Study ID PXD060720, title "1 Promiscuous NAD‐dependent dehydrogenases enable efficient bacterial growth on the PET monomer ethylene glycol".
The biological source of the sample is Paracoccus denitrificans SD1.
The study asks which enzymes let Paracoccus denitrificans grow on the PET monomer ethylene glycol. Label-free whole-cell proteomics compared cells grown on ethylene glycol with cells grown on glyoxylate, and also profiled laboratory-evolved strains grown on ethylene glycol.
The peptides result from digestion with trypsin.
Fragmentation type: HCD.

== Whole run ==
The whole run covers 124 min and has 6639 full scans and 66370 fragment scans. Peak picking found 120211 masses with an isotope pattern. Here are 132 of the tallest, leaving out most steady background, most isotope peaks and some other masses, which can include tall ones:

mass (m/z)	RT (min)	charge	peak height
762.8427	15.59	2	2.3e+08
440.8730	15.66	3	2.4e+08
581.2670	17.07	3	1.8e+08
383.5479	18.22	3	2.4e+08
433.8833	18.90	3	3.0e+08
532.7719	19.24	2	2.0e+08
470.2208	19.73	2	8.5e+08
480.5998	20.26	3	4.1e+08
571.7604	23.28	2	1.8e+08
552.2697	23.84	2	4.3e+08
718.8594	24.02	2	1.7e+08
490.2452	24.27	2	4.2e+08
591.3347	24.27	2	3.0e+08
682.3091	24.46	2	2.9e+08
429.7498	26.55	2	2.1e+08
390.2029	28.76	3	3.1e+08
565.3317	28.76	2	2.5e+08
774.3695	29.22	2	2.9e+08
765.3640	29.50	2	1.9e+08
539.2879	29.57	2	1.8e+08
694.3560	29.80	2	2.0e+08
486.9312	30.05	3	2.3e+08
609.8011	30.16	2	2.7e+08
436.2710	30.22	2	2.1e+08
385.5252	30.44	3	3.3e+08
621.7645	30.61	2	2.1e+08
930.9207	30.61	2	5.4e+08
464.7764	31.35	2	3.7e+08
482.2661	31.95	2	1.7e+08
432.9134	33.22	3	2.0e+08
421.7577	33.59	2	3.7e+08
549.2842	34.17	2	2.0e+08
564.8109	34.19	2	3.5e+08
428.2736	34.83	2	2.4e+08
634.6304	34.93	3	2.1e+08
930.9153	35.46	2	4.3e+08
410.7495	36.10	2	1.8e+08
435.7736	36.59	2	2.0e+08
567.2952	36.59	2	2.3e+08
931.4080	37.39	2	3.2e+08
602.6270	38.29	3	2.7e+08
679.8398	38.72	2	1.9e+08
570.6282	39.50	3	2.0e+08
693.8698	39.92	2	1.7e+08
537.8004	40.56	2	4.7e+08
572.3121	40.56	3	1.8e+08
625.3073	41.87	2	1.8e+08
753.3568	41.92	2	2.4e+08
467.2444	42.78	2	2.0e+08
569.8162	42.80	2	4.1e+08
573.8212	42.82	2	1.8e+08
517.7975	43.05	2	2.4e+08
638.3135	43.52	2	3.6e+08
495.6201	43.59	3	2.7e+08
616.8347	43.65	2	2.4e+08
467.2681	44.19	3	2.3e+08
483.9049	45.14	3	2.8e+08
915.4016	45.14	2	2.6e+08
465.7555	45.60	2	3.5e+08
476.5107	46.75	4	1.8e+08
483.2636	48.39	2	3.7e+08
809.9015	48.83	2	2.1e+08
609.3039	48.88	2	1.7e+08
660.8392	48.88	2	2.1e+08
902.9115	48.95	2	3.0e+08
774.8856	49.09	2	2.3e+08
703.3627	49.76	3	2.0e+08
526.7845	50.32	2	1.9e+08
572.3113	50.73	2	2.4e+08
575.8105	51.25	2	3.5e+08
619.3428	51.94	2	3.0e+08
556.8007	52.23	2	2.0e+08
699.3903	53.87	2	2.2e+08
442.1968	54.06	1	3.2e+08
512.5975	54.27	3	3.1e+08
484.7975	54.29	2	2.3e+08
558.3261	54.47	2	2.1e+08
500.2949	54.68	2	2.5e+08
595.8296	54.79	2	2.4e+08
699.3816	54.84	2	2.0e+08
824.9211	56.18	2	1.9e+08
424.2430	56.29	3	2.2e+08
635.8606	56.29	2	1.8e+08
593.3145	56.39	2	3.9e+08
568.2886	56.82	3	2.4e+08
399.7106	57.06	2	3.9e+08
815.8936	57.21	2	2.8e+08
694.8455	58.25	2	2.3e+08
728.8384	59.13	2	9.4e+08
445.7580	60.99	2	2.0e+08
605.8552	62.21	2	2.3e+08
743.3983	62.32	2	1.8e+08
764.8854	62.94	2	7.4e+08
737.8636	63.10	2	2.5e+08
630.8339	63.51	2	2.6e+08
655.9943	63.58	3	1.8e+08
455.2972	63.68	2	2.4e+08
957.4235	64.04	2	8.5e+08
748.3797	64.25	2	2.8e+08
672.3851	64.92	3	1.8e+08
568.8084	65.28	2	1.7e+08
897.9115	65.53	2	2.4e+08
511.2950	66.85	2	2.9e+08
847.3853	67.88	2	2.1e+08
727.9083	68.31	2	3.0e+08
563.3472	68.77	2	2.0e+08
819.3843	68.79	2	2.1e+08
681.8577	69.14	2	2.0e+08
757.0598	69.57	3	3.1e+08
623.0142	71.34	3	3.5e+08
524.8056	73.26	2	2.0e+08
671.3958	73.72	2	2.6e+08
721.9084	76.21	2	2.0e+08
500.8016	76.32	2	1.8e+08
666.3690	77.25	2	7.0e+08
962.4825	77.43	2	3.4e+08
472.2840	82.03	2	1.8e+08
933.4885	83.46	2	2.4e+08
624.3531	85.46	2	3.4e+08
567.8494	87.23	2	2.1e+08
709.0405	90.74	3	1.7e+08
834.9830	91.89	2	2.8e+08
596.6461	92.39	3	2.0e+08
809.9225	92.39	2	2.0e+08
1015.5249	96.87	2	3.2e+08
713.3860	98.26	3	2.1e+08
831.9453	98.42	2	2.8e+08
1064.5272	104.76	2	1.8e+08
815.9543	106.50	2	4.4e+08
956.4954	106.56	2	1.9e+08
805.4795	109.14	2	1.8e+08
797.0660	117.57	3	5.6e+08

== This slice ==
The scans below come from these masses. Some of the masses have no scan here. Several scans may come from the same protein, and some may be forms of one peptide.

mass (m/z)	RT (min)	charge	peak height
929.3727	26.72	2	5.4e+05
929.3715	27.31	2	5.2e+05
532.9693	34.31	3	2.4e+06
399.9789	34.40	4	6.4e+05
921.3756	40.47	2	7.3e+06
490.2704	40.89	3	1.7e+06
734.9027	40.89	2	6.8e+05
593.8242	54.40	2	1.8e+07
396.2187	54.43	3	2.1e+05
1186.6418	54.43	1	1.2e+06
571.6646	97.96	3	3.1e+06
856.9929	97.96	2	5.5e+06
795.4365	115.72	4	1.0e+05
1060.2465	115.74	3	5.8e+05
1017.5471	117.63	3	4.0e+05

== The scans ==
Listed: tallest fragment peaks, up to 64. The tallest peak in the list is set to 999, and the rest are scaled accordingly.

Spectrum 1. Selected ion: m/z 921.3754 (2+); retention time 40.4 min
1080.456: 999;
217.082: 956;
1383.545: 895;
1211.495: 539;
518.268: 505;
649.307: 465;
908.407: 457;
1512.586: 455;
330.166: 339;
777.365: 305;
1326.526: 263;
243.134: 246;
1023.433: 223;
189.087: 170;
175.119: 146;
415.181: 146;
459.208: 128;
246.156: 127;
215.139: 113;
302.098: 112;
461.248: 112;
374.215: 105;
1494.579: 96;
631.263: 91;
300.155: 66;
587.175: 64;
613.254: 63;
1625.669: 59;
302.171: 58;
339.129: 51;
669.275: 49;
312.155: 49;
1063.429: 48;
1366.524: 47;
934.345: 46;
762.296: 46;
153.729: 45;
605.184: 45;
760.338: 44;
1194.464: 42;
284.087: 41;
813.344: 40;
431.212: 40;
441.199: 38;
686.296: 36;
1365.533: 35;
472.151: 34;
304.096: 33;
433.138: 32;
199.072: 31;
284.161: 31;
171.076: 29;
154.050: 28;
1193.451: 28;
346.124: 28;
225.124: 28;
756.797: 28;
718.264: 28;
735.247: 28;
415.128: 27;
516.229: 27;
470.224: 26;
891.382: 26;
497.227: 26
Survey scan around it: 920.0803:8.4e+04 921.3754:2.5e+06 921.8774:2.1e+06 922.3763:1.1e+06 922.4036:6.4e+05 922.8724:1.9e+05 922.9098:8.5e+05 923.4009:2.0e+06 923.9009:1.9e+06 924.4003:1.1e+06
Peptide matches:
1. SEIEGDMGDMQMGSQAR, 99%
From: Protein RecA (recA, P95469)
Fragment ions:
| m/z | ion |
|---|---|
| 1080.46 | y10 |
| 217.08 | b2 |
| 1383.55 | y13 |
| 1211.50 | y11 |
| 518.27 | y5 |
| 649.31 | y6 |
| 908.41 | y8 |
| 1512.59 | y14 |
| 330.17 | b3 |
| 777.37 | y7 |
| 1326.53 | y12 |
| 243.13 | int(EI) |
| 1023.43 | y9 |
| 189.09 | a2 |
| 175.12 | y1 |
| 415.18 | int(IEGD) |
| 459.21 | b4 |
| 246.16 | y2 |
| 215.14 | int(EI-CO) |
| 302.10 | int(EGD) |
| 461.25 | y4 |
| 374.22 | y3 |
| 1494.58 | y14-H2O |
| 631.26 | b6 |
| 300.16 | int(IEG) |
| 1625.67 | y15 |
| 302.17 | a3 |
| 312.16 | b3-H2O |
| 1063.43 | y10-NH3 |
| 1366.52 | y13-NH3 |
| 934.35 | b9 |
| 762.30 | b7 |
| 760.34 | y7-NH3 |
| 1194.46 | y11-NH3 |
| 284.09 | int(EGD-H2O) |
| 813.34 | y15^2 |
| 431.21 | a4 |
| 441.20 | b4-H2O |
| 1365.53 | y13-H2O |
| 304.10 | int(GDM) |
| 433.14 | int(EGDM) |
| 199.07 | b2-H2O |
| 1193.45 | b11 |
| 225.12 | int(EI-H2O) |
| 756.80 | y14^2 |
| 516.23 | b5 |
| 891.38 | y8-NH3 |

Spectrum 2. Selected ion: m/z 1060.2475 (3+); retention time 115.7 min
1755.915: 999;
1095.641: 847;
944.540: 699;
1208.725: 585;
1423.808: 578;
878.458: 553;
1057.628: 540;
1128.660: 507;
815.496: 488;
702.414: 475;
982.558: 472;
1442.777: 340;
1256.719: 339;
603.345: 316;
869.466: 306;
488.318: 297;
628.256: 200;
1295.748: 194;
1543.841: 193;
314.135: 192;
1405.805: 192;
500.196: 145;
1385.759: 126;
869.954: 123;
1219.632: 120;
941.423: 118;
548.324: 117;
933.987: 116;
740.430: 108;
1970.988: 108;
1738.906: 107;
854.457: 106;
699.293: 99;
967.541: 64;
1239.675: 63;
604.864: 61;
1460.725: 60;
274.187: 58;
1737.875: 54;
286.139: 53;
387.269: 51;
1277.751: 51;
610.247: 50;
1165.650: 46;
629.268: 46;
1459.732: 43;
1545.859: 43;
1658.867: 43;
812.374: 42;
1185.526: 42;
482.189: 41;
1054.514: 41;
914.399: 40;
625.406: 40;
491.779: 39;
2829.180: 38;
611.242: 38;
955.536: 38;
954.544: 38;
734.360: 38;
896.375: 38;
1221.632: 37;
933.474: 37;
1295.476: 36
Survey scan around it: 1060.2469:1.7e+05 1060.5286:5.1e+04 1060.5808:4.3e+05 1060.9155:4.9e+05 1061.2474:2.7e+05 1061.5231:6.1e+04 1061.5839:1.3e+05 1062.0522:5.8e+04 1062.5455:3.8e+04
Peptide matches:
1. KLGVNLDELLISQPDTGEQALEIVDTLVR, 99%
From: a variant or close relative of Protein RecA (recA, P95469)
Fragment ions:
| m/z | ion |
|---|---|
| 1755.92 | y16 |
| 1095.64 | b10 |
| 944.54 | y8 |
| 1208.73 | b11 |
| 1423.81 | b13 |
| 878.46 | y16^2 |
| 1057.63 | y9 |
| 1128.66 | y10 |
| 815.50 | y7 |
| 702.41 | y6 |
| 982.56 | b9 |
| 1442.78 | y13 |
| 1256.72 | y11 |
| 603.35 | y5 |
| 869.47 | b8 |
| 488.32 | y4 |
| 628.26 | int(PDTGEQ) |
| 1295.75 | b12 |
| 1543.84 | y14 |
| 314.14 | int(PDT) |
| 1405.81 | b13-H2O |
| 500.20 | int(PDTGE) |
| 1385.76 | y12 |
| 869.95 | y16-NH3^2 |
| 548.32 | b10^2 |
| 740.43 | b7 |
| 1970.99 | y18 |
| 604.86 | b11^2 |
| 274.19 | y2 |
| 387.27 | y3 |
| 1277.75 | b12-H2O |
| 1658.87 | y15 |
| 625.41 | b6 |
| 491.78 | b9^2 |
| 933.47 | y17-H2O^2 |

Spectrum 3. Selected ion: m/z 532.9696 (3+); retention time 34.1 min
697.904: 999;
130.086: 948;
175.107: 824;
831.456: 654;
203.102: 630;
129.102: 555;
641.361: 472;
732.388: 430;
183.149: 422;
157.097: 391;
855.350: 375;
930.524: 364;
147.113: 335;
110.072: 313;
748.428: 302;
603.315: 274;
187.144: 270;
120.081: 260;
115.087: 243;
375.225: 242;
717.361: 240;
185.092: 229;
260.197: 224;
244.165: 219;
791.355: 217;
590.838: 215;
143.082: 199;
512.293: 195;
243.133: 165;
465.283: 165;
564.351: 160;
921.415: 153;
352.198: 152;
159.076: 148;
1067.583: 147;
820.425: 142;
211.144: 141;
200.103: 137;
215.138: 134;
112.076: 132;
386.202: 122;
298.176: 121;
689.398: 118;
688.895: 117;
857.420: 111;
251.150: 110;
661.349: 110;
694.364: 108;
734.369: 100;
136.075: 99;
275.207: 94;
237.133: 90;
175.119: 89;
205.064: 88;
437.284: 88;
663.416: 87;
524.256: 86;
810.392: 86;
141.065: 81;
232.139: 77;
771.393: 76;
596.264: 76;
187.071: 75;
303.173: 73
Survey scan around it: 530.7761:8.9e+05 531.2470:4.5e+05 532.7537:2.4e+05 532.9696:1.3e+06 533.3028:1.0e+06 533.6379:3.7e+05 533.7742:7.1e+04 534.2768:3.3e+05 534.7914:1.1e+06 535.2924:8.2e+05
Peptide matches:
1. TTLTLHVVAEEQKK, 99%
From: Protein RecA (recA, P95469)
Fragment ions:
| m/z | ion |
|---|---|
| 697.90 | y12^2 |
| 130.09 | y1-NH3 |
| 175.11 | a2 |
| 831.46 | y7 |
| 203.10 | b2 |
| 129.10 | y1-H2O |
| 641.36 | y11^2 |
| 732.39 | y6 |
| 930.52 | y8 |
| 147.11 | y1 |
| 110.07 | immonium H |
| 748.43 | y13^2 |
| 187.14 | int(TL-CO) |
| 185.09 | b2-H2O |
| 590.84 | y10^2 |
| 465.28 | int(LTLH) |
| 352.20 | int(TLH) |
| 1067.58 | y9 |
| 215.14 | int(TL) |
| 386.20 | int(EQK) |
| 298.18 | b3-H2O |
| 689.40 | y12-H2O^2 isotope |
| 688.90 | y12-H2O^2 |
| 251.15 | int(LH) |
| 661.35 | y5 |
| 275.21 | y2 |
| 237.13 | int(HV) |

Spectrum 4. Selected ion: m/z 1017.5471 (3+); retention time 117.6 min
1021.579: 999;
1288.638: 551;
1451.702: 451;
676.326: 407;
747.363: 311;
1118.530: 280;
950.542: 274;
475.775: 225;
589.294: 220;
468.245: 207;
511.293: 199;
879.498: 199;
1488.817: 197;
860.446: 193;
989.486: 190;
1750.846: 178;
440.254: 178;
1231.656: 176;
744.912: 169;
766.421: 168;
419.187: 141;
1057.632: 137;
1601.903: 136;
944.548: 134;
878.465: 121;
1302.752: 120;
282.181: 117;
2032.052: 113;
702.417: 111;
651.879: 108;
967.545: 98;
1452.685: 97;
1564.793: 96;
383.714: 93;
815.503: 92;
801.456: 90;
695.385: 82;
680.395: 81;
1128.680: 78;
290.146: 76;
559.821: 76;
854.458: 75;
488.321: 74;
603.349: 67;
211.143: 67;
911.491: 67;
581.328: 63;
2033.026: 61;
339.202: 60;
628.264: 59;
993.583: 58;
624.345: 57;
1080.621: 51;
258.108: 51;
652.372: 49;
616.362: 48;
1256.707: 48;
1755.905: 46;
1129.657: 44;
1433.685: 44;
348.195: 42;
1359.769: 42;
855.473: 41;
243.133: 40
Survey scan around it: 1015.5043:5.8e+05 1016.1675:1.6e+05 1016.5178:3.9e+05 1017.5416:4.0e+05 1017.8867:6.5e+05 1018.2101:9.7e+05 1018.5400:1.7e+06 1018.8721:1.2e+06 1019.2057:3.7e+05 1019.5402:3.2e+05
Relative to scan 2, the neutral mass is about 128.10 Da lighter. The peaks in common include that scan's y6, y7, y8, y9, y10, y11, y16 and y16^2. Shifted by that mass: scan 2's b9 to 854.46 (b8 here), b10 to 967.55 (b9 here), b11 to 1080.62 (b10 here).
Peptide matches:
1. LGVNLDELLISQPDTGEQALEIVDTLVR, 90%
From: a variant or close relative of Protein RecA (recA, P95469)
Fragment ions:
| m/z | ion |
|---|---|
| 1057.63 | y9 |
| 944.55 | y8 |
| 878.47 | y16^2 |
| 702.42 | y6 |
| 967.55 | b9 |
| 815.50 | y7 |
| 1128.68 | y10 |
| 854.46 | b8 |
| 488.32 | y4 |
| 603.35 | y5 |
| 1080.62 | b10 |
| 1256.71 | y11 |
| 1755.91 | y16 |

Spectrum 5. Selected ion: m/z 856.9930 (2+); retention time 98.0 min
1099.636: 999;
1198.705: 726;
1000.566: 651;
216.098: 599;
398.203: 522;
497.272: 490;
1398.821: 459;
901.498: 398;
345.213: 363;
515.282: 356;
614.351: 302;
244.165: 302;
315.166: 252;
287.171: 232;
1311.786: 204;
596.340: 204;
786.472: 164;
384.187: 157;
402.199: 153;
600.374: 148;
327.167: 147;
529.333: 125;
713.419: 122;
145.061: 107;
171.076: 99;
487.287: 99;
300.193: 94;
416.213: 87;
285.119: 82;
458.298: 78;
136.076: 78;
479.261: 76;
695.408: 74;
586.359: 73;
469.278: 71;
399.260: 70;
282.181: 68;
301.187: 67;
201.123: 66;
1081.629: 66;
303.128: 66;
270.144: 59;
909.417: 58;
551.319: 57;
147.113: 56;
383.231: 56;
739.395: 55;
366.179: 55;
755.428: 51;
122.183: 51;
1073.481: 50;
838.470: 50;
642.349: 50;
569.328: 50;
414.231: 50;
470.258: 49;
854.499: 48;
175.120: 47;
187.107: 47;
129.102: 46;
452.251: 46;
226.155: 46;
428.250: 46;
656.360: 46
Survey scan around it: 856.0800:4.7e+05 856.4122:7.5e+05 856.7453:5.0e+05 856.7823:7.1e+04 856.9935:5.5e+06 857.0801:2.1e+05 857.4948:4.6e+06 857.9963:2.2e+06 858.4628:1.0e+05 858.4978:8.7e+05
Peptide matches:
1. SGAVSLVVVDSVAALTPK, 99%
From: Protein RecA (recA, P95469)
Fragment ions:
| m/z | ion |
|---|---|
| 1099.64 | y11 |
| 1198.71 | y12 |
| 1000.57 | y10 |
| 216.10 | b3 |
| 497.27 | b6-H2O |
| 1398.82 | y14 |
| 901.50 | y9 |
| 345.21 | y3 |
| 515.28 | b6 |
| 614.35 | b7 |
| 244.17 | y2 |
| 315.17 | b4 |
| 287.17 | a4 |
| 1311.79 | y13 |
| 596.34 | b7-H2O |
| 786.47 | y8 |
| 384.19 | b5-H2O |
| 402.20 | b5 |
| 600.37 | y6 |
| 529.33 | y5 |
| 713.42 | b8 |
| 145.06 | b2 |
| 487.29 | a6 |
| 300.19 | int(VSL) |
| 458.30 | y4 |
| 695.41 | b8-H2O |
| 586.36 | a7 |
| 399.26 | int(VSLV) |
| 282.18 | int(VSL-H2O) |
| 201.12 | int(SL) |
| 1081.63 | y11-H2O |
| 147.11 | y1 |
| 383.23 | int(ALTP) |
| 187.11 | int(VS) |
| 129.10 | y1-H2O |
| 226.16 | y2-H2O |

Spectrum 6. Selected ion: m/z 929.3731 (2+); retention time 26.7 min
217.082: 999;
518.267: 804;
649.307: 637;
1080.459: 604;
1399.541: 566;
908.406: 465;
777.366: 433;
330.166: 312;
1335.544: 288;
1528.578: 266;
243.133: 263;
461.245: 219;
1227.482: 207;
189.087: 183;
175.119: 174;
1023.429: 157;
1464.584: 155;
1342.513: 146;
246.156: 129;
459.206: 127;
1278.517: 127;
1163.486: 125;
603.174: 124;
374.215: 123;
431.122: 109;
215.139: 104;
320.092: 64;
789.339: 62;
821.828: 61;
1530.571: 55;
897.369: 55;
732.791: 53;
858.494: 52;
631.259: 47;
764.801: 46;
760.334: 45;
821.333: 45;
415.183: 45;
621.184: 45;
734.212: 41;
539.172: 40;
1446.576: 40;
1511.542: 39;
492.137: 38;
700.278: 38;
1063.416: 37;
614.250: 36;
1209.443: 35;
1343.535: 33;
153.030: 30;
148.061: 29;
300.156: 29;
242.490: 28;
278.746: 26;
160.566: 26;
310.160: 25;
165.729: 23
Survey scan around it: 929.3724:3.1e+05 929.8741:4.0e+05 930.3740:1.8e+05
Compared with scan 1, the neutral mass is about 16.00 Da heavier. The peaks in common include scan 1's y3, y4, y5, y6, y7, y8, y9 and y10. Moved by the same mass: scan 1's b11 to 1209.44, y11 to 1227.48, y12 to 1342.51, y13 to 1399.54, y14 to 1528.58.
Peptide matches:
1. SEIEGDM[Oxidation]GDMQMGSQAR, 99%
From: Protein RecA (recA, P95469)
Fragment ions:
| m/z | ion |
|---|---|
| 217.08 | b2 |
| 518.27 | y5 |
| 649.31 | y6 |
| 1080.46 | y10 |
| 1399.54 | y13 |
| 908.41 | y8 |
| 777.37 | y7 |
| 330.17 | b3 |
| 1335.54 | y13-CH4SO |
| 1528.58 | y14 |
| 243.13 | int(EI) |
| 461.25 | y4 |
| 1227.48 | y11 |
| 189.09 | a2 |
| 175.12 | y1 |
| 1023.43 | y9 |
| 1464.58 | y14-CH4SO |
| 1342.51 | y12 |
| 246.16 | y2 |
| 459.21 | b4 |
| 1278.52 | y12-CH4SO |
| 1163.49 | y11-CH4SO |
| 374.22 | y3 |
| 215.14 | int(EI-CO) |
| 320.09 | int(GDM[Oxidation]) |
| 789.34 | y15-CH4SO^2 |
| 821.83 | y15^2 isotope |
| 897.37 | precursor-CH4SO^2 |
| 732.79 | y14-CH4SO^2 |
| 631.26 | b6 |
| 764.80 | y14^2 |
| 760.33 | y7-NH3 |
| 821.33 | y15^2 |
| 415.18 | int(IEGD) |
| 1511.54 | y14-NH3 |
| 700.28 | y13^2 |
| 1063.42 | y10-NH3 |
| 614.25 | y11^2 |
| 1209.44 | b11 |
| 300.16 | int(IEG) |

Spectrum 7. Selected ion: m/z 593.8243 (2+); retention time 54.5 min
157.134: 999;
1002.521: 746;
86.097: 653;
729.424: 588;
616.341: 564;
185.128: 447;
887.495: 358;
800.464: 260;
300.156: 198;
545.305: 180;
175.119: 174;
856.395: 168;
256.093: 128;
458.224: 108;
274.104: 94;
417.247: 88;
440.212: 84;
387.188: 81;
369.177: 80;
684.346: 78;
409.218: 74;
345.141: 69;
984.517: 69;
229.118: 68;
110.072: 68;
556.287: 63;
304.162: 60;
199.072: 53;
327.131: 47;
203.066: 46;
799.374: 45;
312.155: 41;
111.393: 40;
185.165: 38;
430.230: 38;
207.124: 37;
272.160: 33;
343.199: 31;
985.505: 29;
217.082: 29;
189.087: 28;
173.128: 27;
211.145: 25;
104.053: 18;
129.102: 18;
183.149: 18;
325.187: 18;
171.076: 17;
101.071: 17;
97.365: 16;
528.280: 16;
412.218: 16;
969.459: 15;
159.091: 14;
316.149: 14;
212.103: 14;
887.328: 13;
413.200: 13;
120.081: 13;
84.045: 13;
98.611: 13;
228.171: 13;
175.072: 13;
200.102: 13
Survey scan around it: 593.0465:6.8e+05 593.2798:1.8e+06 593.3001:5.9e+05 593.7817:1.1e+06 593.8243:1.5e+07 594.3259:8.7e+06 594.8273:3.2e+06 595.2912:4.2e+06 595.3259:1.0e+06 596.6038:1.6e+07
Peptide matches:
1. ALDSALAQIER, 99%
From: Protein RecA (recA, P95469)
Fragment ions:
| m/z | ion |
|---|---|
| 157.13 | a2 |
| 1002.52 | y9 |
| 86.10 | immonium L/I |
| 729.42 | y6 |
| 616.34 | y5 |
| 185.13 | b2 |
| 887.50 | y8 |
| 800.46 | y7 |
| 300.16 | b3 |
| 545.31 | y4 |
| 175.12 | y1 |
| 256.09 | int(DSA-H2O) |
| 458.22 | b5 |
| 274.10 | int(DSA) |
| 417.25 | y3 |
| 440.21 | b5-H2O |
| 387.19 | b4 |
| 369.18 | b4-H2O |
| 984.52 | y9-H2O |
| 229.12 | int(LD) |
| 304.16 | y2 |
| 203.07 | int(DS) |
| 430.23 | a5 |
| 272.16 | a3 |
| 343.20 | int(SALA) |
| 101.07 | immonium Q |
| 528.28 | y4-NH3 |
| 316.15 | int(LDS) |
| 84.05 | immonium E-H2O |
| 175.07 | int(DS-CO) |
| 200.10 | int(AQ) |
Likely co-fragmented peptide: ESLGDQFSFR, charge 2, m/z 593.28; its peaks: b2 217.08, y3 409.22, y4 556.29, y5 684.35, y6 799.37, y7 856.40

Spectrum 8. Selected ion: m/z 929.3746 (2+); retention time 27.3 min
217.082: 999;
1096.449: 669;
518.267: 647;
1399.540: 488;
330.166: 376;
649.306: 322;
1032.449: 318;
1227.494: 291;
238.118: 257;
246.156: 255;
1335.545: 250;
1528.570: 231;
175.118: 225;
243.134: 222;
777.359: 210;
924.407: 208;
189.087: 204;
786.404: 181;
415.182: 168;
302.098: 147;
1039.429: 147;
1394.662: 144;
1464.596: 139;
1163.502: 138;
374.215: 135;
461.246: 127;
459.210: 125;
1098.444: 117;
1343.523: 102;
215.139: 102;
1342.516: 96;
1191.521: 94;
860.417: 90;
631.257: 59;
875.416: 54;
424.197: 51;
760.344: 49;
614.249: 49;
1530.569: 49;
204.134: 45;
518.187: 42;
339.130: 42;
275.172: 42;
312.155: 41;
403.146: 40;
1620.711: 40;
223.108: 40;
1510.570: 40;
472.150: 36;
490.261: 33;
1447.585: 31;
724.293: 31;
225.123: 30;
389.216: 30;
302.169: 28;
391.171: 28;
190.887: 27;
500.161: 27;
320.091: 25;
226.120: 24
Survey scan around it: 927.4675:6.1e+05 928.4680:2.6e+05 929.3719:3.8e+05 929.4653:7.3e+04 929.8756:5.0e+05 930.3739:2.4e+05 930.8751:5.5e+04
The same precursor as scan 6. A modification may sit on another residue here, which would move the fragments between the two sites. Shared peaks include scan 6's y5, y6, y7, y11, y11^2, y12, y13 and y14.
Peptide matches:
1. SEIEGDMGDM[Oxidation]QMGSQAR, 99%
From: Protein RecA (recA, P95469)
Fragment ions:
| m/z | ion |
|---|---|
| 217.08 | b2 |
| 1096.45 | y10 |
| 518.27 | y5 |
| 1399.54 | y13 |
| 330.17 | b3 |
| 649.31 | y6 |
| 1032.45 | y10-CH4SO |
| 1227.49 | y11 |
| 246.16 | y2 |
| 1335.55 | y13-CH4SO |
| 1528.57 | y14 |
| 175.12 | y1 |
| 243.13 | int(EI) |
| 777.36 | y7 |
| 924.41 | y8 |
| 189.09 | a2 |
| 415.18 | int(IEGD) |
| 302.10 | int(EGD) |
| 1039.43 | y9 |
| 374.22 | y3 |
| 461.25 | y4 |
| 459.21 | b4 |
| 1343.52 | y12 isotope |
| 215.14 | int(EI-CO) |
| 1342.52 | y12 |
| 631.26 | b6 |
| 760.34 | y7-NH3 |
| 614.25 | y11^2 |
| 312.16 | b3-H2O |
| 1510.57 | y14-H2O |
| 225.12 | int(EI-H2O) |
| 302.17 | a3 |
| 320.09 | int(GDM[Oxidation]) |

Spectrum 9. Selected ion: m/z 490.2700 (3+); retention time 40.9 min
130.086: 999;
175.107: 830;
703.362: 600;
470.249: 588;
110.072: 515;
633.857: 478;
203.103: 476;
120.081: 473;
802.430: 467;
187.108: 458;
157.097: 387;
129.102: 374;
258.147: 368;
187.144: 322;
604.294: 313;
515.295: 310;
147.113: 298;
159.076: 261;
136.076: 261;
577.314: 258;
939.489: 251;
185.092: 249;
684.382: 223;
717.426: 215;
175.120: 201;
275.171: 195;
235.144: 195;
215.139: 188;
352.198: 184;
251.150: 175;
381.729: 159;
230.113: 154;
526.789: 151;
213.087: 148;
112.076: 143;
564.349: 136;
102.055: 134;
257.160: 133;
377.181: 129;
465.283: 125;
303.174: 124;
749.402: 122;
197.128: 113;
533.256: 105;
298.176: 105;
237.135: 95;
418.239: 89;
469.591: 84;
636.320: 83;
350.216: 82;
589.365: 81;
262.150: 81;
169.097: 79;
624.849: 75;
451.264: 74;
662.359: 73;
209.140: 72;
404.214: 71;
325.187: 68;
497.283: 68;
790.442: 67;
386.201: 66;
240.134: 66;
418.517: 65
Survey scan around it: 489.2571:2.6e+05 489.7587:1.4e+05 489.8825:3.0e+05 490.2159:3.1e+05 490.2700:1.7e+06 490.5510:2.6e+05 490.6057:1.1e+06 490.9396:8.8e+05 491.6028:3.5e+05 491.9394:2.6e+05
Against scan 3, this peptide measures about 128.10 Da lighter. Shared peaks include scan 3's b2 and y1. Shifted by that mass: that scan's y5 to 533.26 (y4 here), y6 to 604.29 (y5 here), y7 to 703.36 (y6 here), y8 to 802.43 (y7 here), y9 to 939.49 (y8 here).
Peptide matches:
1. TTLTLHVVAEEQK, 99%
From: Protein RecA (recA, P95469)
Fragment ions:
| m/z | ion |
|---|---|
| 130.09 | y1-NH3 |
| 175.11 | a2 |
| 703.36 | y6 |
| 470.25 | y8^2 |
| 110.07 | immonium H |
| 633.86 | y11^2 |
| 203.10 | b2 |
| 802.43 | y7 |
| 129.10 | y1-H2O |
| 258.15 | y2-NH3 |
| 187.14 | int(TL-CO) |
| 604.29 | y5 |
| 147.11 | y1 |
| 577.31 | y10^2 |
| 939.49 | y8 |
| 185.09 | b2-H2O |
| 684.38 | y12^2 |
| 275.17 | y2 |
| 215.14 | int(TL) |
| 352.20 | int(TLH) |
| 251.15 | int(LH) |
| 526.79 | y9^2 |
| 102.06 | immonium E |
| 257.16 | y2-H2O |
| 465.28 | int(LTLH) |
| 197.13 | int(TL-H2O) |
| 533.26 | y4 |
| 298.18 | b3-H2O |
| 237.14 | int(HV) |
| 350.22 | int(LHV) |
| 624.85 | y11-H2O^2 |
| 451.26 | int(TLHV) |
| 209.14 | int(HV-CO) |
| 404.21 | y3 |
| 325.19 | b6-H2O^2 |
| 386.20 | y3-H2O |

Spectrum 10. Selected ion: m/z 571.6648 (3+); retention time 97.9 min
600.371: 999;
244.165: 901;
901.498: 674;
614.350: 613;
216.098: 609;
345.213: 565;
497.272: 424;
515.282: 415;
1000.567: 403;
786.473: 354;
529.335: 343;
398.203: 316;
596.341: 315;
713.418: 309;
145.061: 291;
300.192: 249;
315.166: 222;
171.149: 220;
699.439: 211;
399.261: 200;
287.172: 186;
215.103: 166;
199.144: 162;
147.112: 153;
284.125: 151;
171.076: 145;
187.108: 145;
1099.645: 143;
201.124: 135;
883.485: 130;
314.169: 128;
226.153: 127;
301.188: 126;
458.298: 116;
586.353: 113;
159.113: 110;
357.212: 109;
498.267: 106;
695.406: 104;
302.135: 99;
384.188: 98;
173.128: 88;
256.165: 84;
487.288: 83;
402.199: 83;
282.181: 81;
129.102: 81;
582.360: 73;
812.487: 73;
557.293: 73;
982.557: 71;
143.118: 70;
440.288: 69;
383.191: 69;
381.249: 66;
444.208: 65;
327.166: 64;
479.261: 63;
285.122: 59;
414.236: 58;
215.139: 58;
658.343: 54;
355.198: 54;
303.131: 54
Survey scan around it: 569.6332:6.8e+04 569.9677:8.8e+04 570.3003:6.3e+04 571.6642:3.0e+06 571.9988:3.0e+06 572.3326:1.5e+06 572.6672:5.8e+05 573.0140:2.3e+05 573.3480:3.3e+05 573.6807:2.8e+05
Same neutral mass as scan 5, in a different charge state and at about the same time. Recurring here: that scan's y3, y4, y5, y6, y8, y9, y10 and y11.
Peptide matches:
1. SGAVSLVVVDSVAALTPK, 99%
From: Protein RecA (recA, P95469)
Fragment ions:
| m/z | ion |
|---|---|
| 600.37 | y6 |
| 244.17 | y2 |
| 901.50 | y9 |
| 614.35 | b7 |
| 216.10 | b3 |
| 345.21 | y3 |
| 497.27 | b6-H2O |
| 515.28 | b6 |
| 1000.57 | y10 |
| 786.47 | y8 |
| 529.34 | y5 |
| 596.34 | b7-H2O |
| 713.42 | b8 |
| 145.06 | b2 |
| 300.19 | int(VSL) |
| 315.17 | b4 |
| 171.15 | int(VV-CO) |
| 699.44 | y7 |
| 399.26 | int(VSLV) |
| 287.17 | a4 |
| 215.10 | int(VD) |
| 199.14 | int(VV) |
| 147.11 | y1 |
| 284.13 | int(VDS-H2O) |
| 187.11 | int(VS) |
| 1099.65 | y11 |
| 201.12 | int(SL) |
| 883.49 | y9-H2O |
| 314.17 | int(VVD) |
| 226.15 | y2-H2O |
| 458.30 | y4 |
| 586.35 | a7 |
| 159.11 | int(VS-CO) |
| 357.21 | int(AALT) |
| 695.41 | b8-H2O |
| 302.14 | int(VDS) |
| 384.19 | b5-H2O |
| 173.13 | int(SL-CO) |
| 256.17 | y5-H2O^2 |
| 487.29 | a6 |
| 402.20 | b5 |
| 282.18 | int(VSL-H2O) |
| 129.10 | y1-H2O |
| 582.36 | y6-H2O |
| 812.49 | b9 |
| 982.56 | y10-H2O |
| 440.29 | y4-H2O |
| 215.14 | int(LT) |

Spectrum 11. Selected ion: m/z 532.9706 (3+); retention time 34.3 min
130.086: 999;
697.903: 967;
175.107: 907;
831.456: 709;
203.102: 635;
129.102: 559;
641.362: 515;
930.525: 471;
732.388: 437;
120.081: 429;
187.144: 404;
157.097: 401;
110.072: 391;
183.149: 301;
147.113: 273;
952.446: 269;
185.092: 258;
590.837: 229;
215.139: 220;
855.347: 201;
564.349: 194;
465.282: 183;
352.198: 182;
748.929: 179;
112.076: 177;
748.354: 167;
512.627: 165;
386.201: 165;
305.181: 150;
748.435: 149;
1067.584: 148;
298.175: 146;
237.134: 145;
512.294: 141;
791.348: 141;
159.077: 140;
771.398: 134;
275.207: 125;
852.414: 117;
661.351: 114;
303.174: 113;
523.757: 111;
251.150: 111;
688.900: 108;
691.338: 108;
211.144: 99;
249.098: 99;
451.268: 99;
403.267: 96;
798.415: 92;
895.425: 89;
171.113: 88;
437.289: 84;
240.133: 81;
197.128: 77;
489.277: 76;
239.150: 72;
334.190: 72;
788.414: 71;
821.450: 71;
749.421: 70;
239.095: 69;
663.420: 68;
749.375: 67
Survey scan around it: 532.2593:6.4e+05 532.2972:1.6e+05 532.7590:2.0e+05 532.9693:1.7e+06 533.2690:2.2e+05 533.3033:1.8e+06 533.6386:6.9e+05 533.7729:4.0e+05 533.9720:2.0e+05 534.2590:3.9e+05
The same precursor as scan 3 and at about the same time. Shared peaks include that scan's y5, y6, y7, y8, y9, y10^2, y11^2 and y12^2.
Peptide matches:
1. TTLTLHVVAEEQKK, 99%
From: Protein RecA (recA, P95469)
Fragment ions:
| m/z | ion |
|---|---|
| 130.09 | y1-NH3 |
| 697.90 | y12^2 |
| 175.11 | a2 |
| 831.46 | y7 |
| 203.10 | b2 |
| 129.10 | y1-H2O |
| 641.36 | y11^2 |
| 930.53 | y8 |
| 732.39 | y6 |
| 187.14 | int(TL-CO) |
| 110.07 | immonium H |
| 147.11 | y1 |
| 185.09 | b2-H2O |
| 590.84 | y10^2 |
| 215.14 | int(TL) |
| 465.28 | int(LTLH) |
| 352.20 | int(TLH) |
| 386.20 | int(EQK) |
| 1067.58 | y9 |
| 298.18 | b3-H2O |
| 237.13 | int(HV) |
| 275.21 | y2 |
| 661.35 | y5 |
| 251.15 | int(LH) |
| 688.90 | y12-H2O^2 |
| 451.27 | int(TLHV) |
| 403.27 | y3 |
| 171.11 | int(VA) |
| 197.13 | int(TL-H2O) |
| 334.19 | b6^2 |

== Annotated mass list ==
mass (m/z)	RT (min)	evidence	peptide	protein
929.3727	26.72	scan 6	SEIEGDM[Oxidation]GDMQMGSQAR	recA
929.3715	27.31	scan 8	SEIEGDMGDM[Oxidation]QMGSQAR	recA
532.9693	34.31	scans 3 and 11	TTLTLHVVAEEQKK	recA
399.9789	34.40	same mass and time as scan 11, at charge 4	TTLTLHVVAEEQKK	recA
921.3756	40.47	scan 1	SEIEGDMGDMQMGSQAR	recA
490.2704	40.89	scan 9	TTLTLHVVAEEQK	recA
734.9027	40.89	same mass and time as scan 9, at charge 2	TTLTLHVVAEEQK	recA
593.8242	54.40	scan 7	ALDSALAQIER	recA
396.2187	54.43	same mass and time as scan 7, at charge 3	ALDSALAQIER	recA
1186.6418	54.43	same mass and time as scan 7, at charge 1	ALDSALAQIER	recA
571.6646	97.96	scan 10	SGAVSLVVVDSVAALTPK	recA
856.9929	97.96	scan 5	SGAVSLVVVDSVAALTPK	recA
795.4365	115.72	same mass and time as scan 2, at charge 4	KLGVNLDELLISQPDTGEQALEIVDTLVR	a variant or close relative of recA
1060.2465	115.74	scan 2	KLGVNLDELLISQPDTGEQALEIVDTLVR	a variant or close relative of recA
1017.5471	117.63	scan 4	LGVNLDELLISQPDTGEQALEIVDTLVR	a variant or close relative of recA

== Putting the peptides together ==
- Scans 1, 2, 3, 4, 5, 6, 7, 8, 9, 10 and 11: 7 peptides of Protein RecA (recA, P95469) or of its close relatives.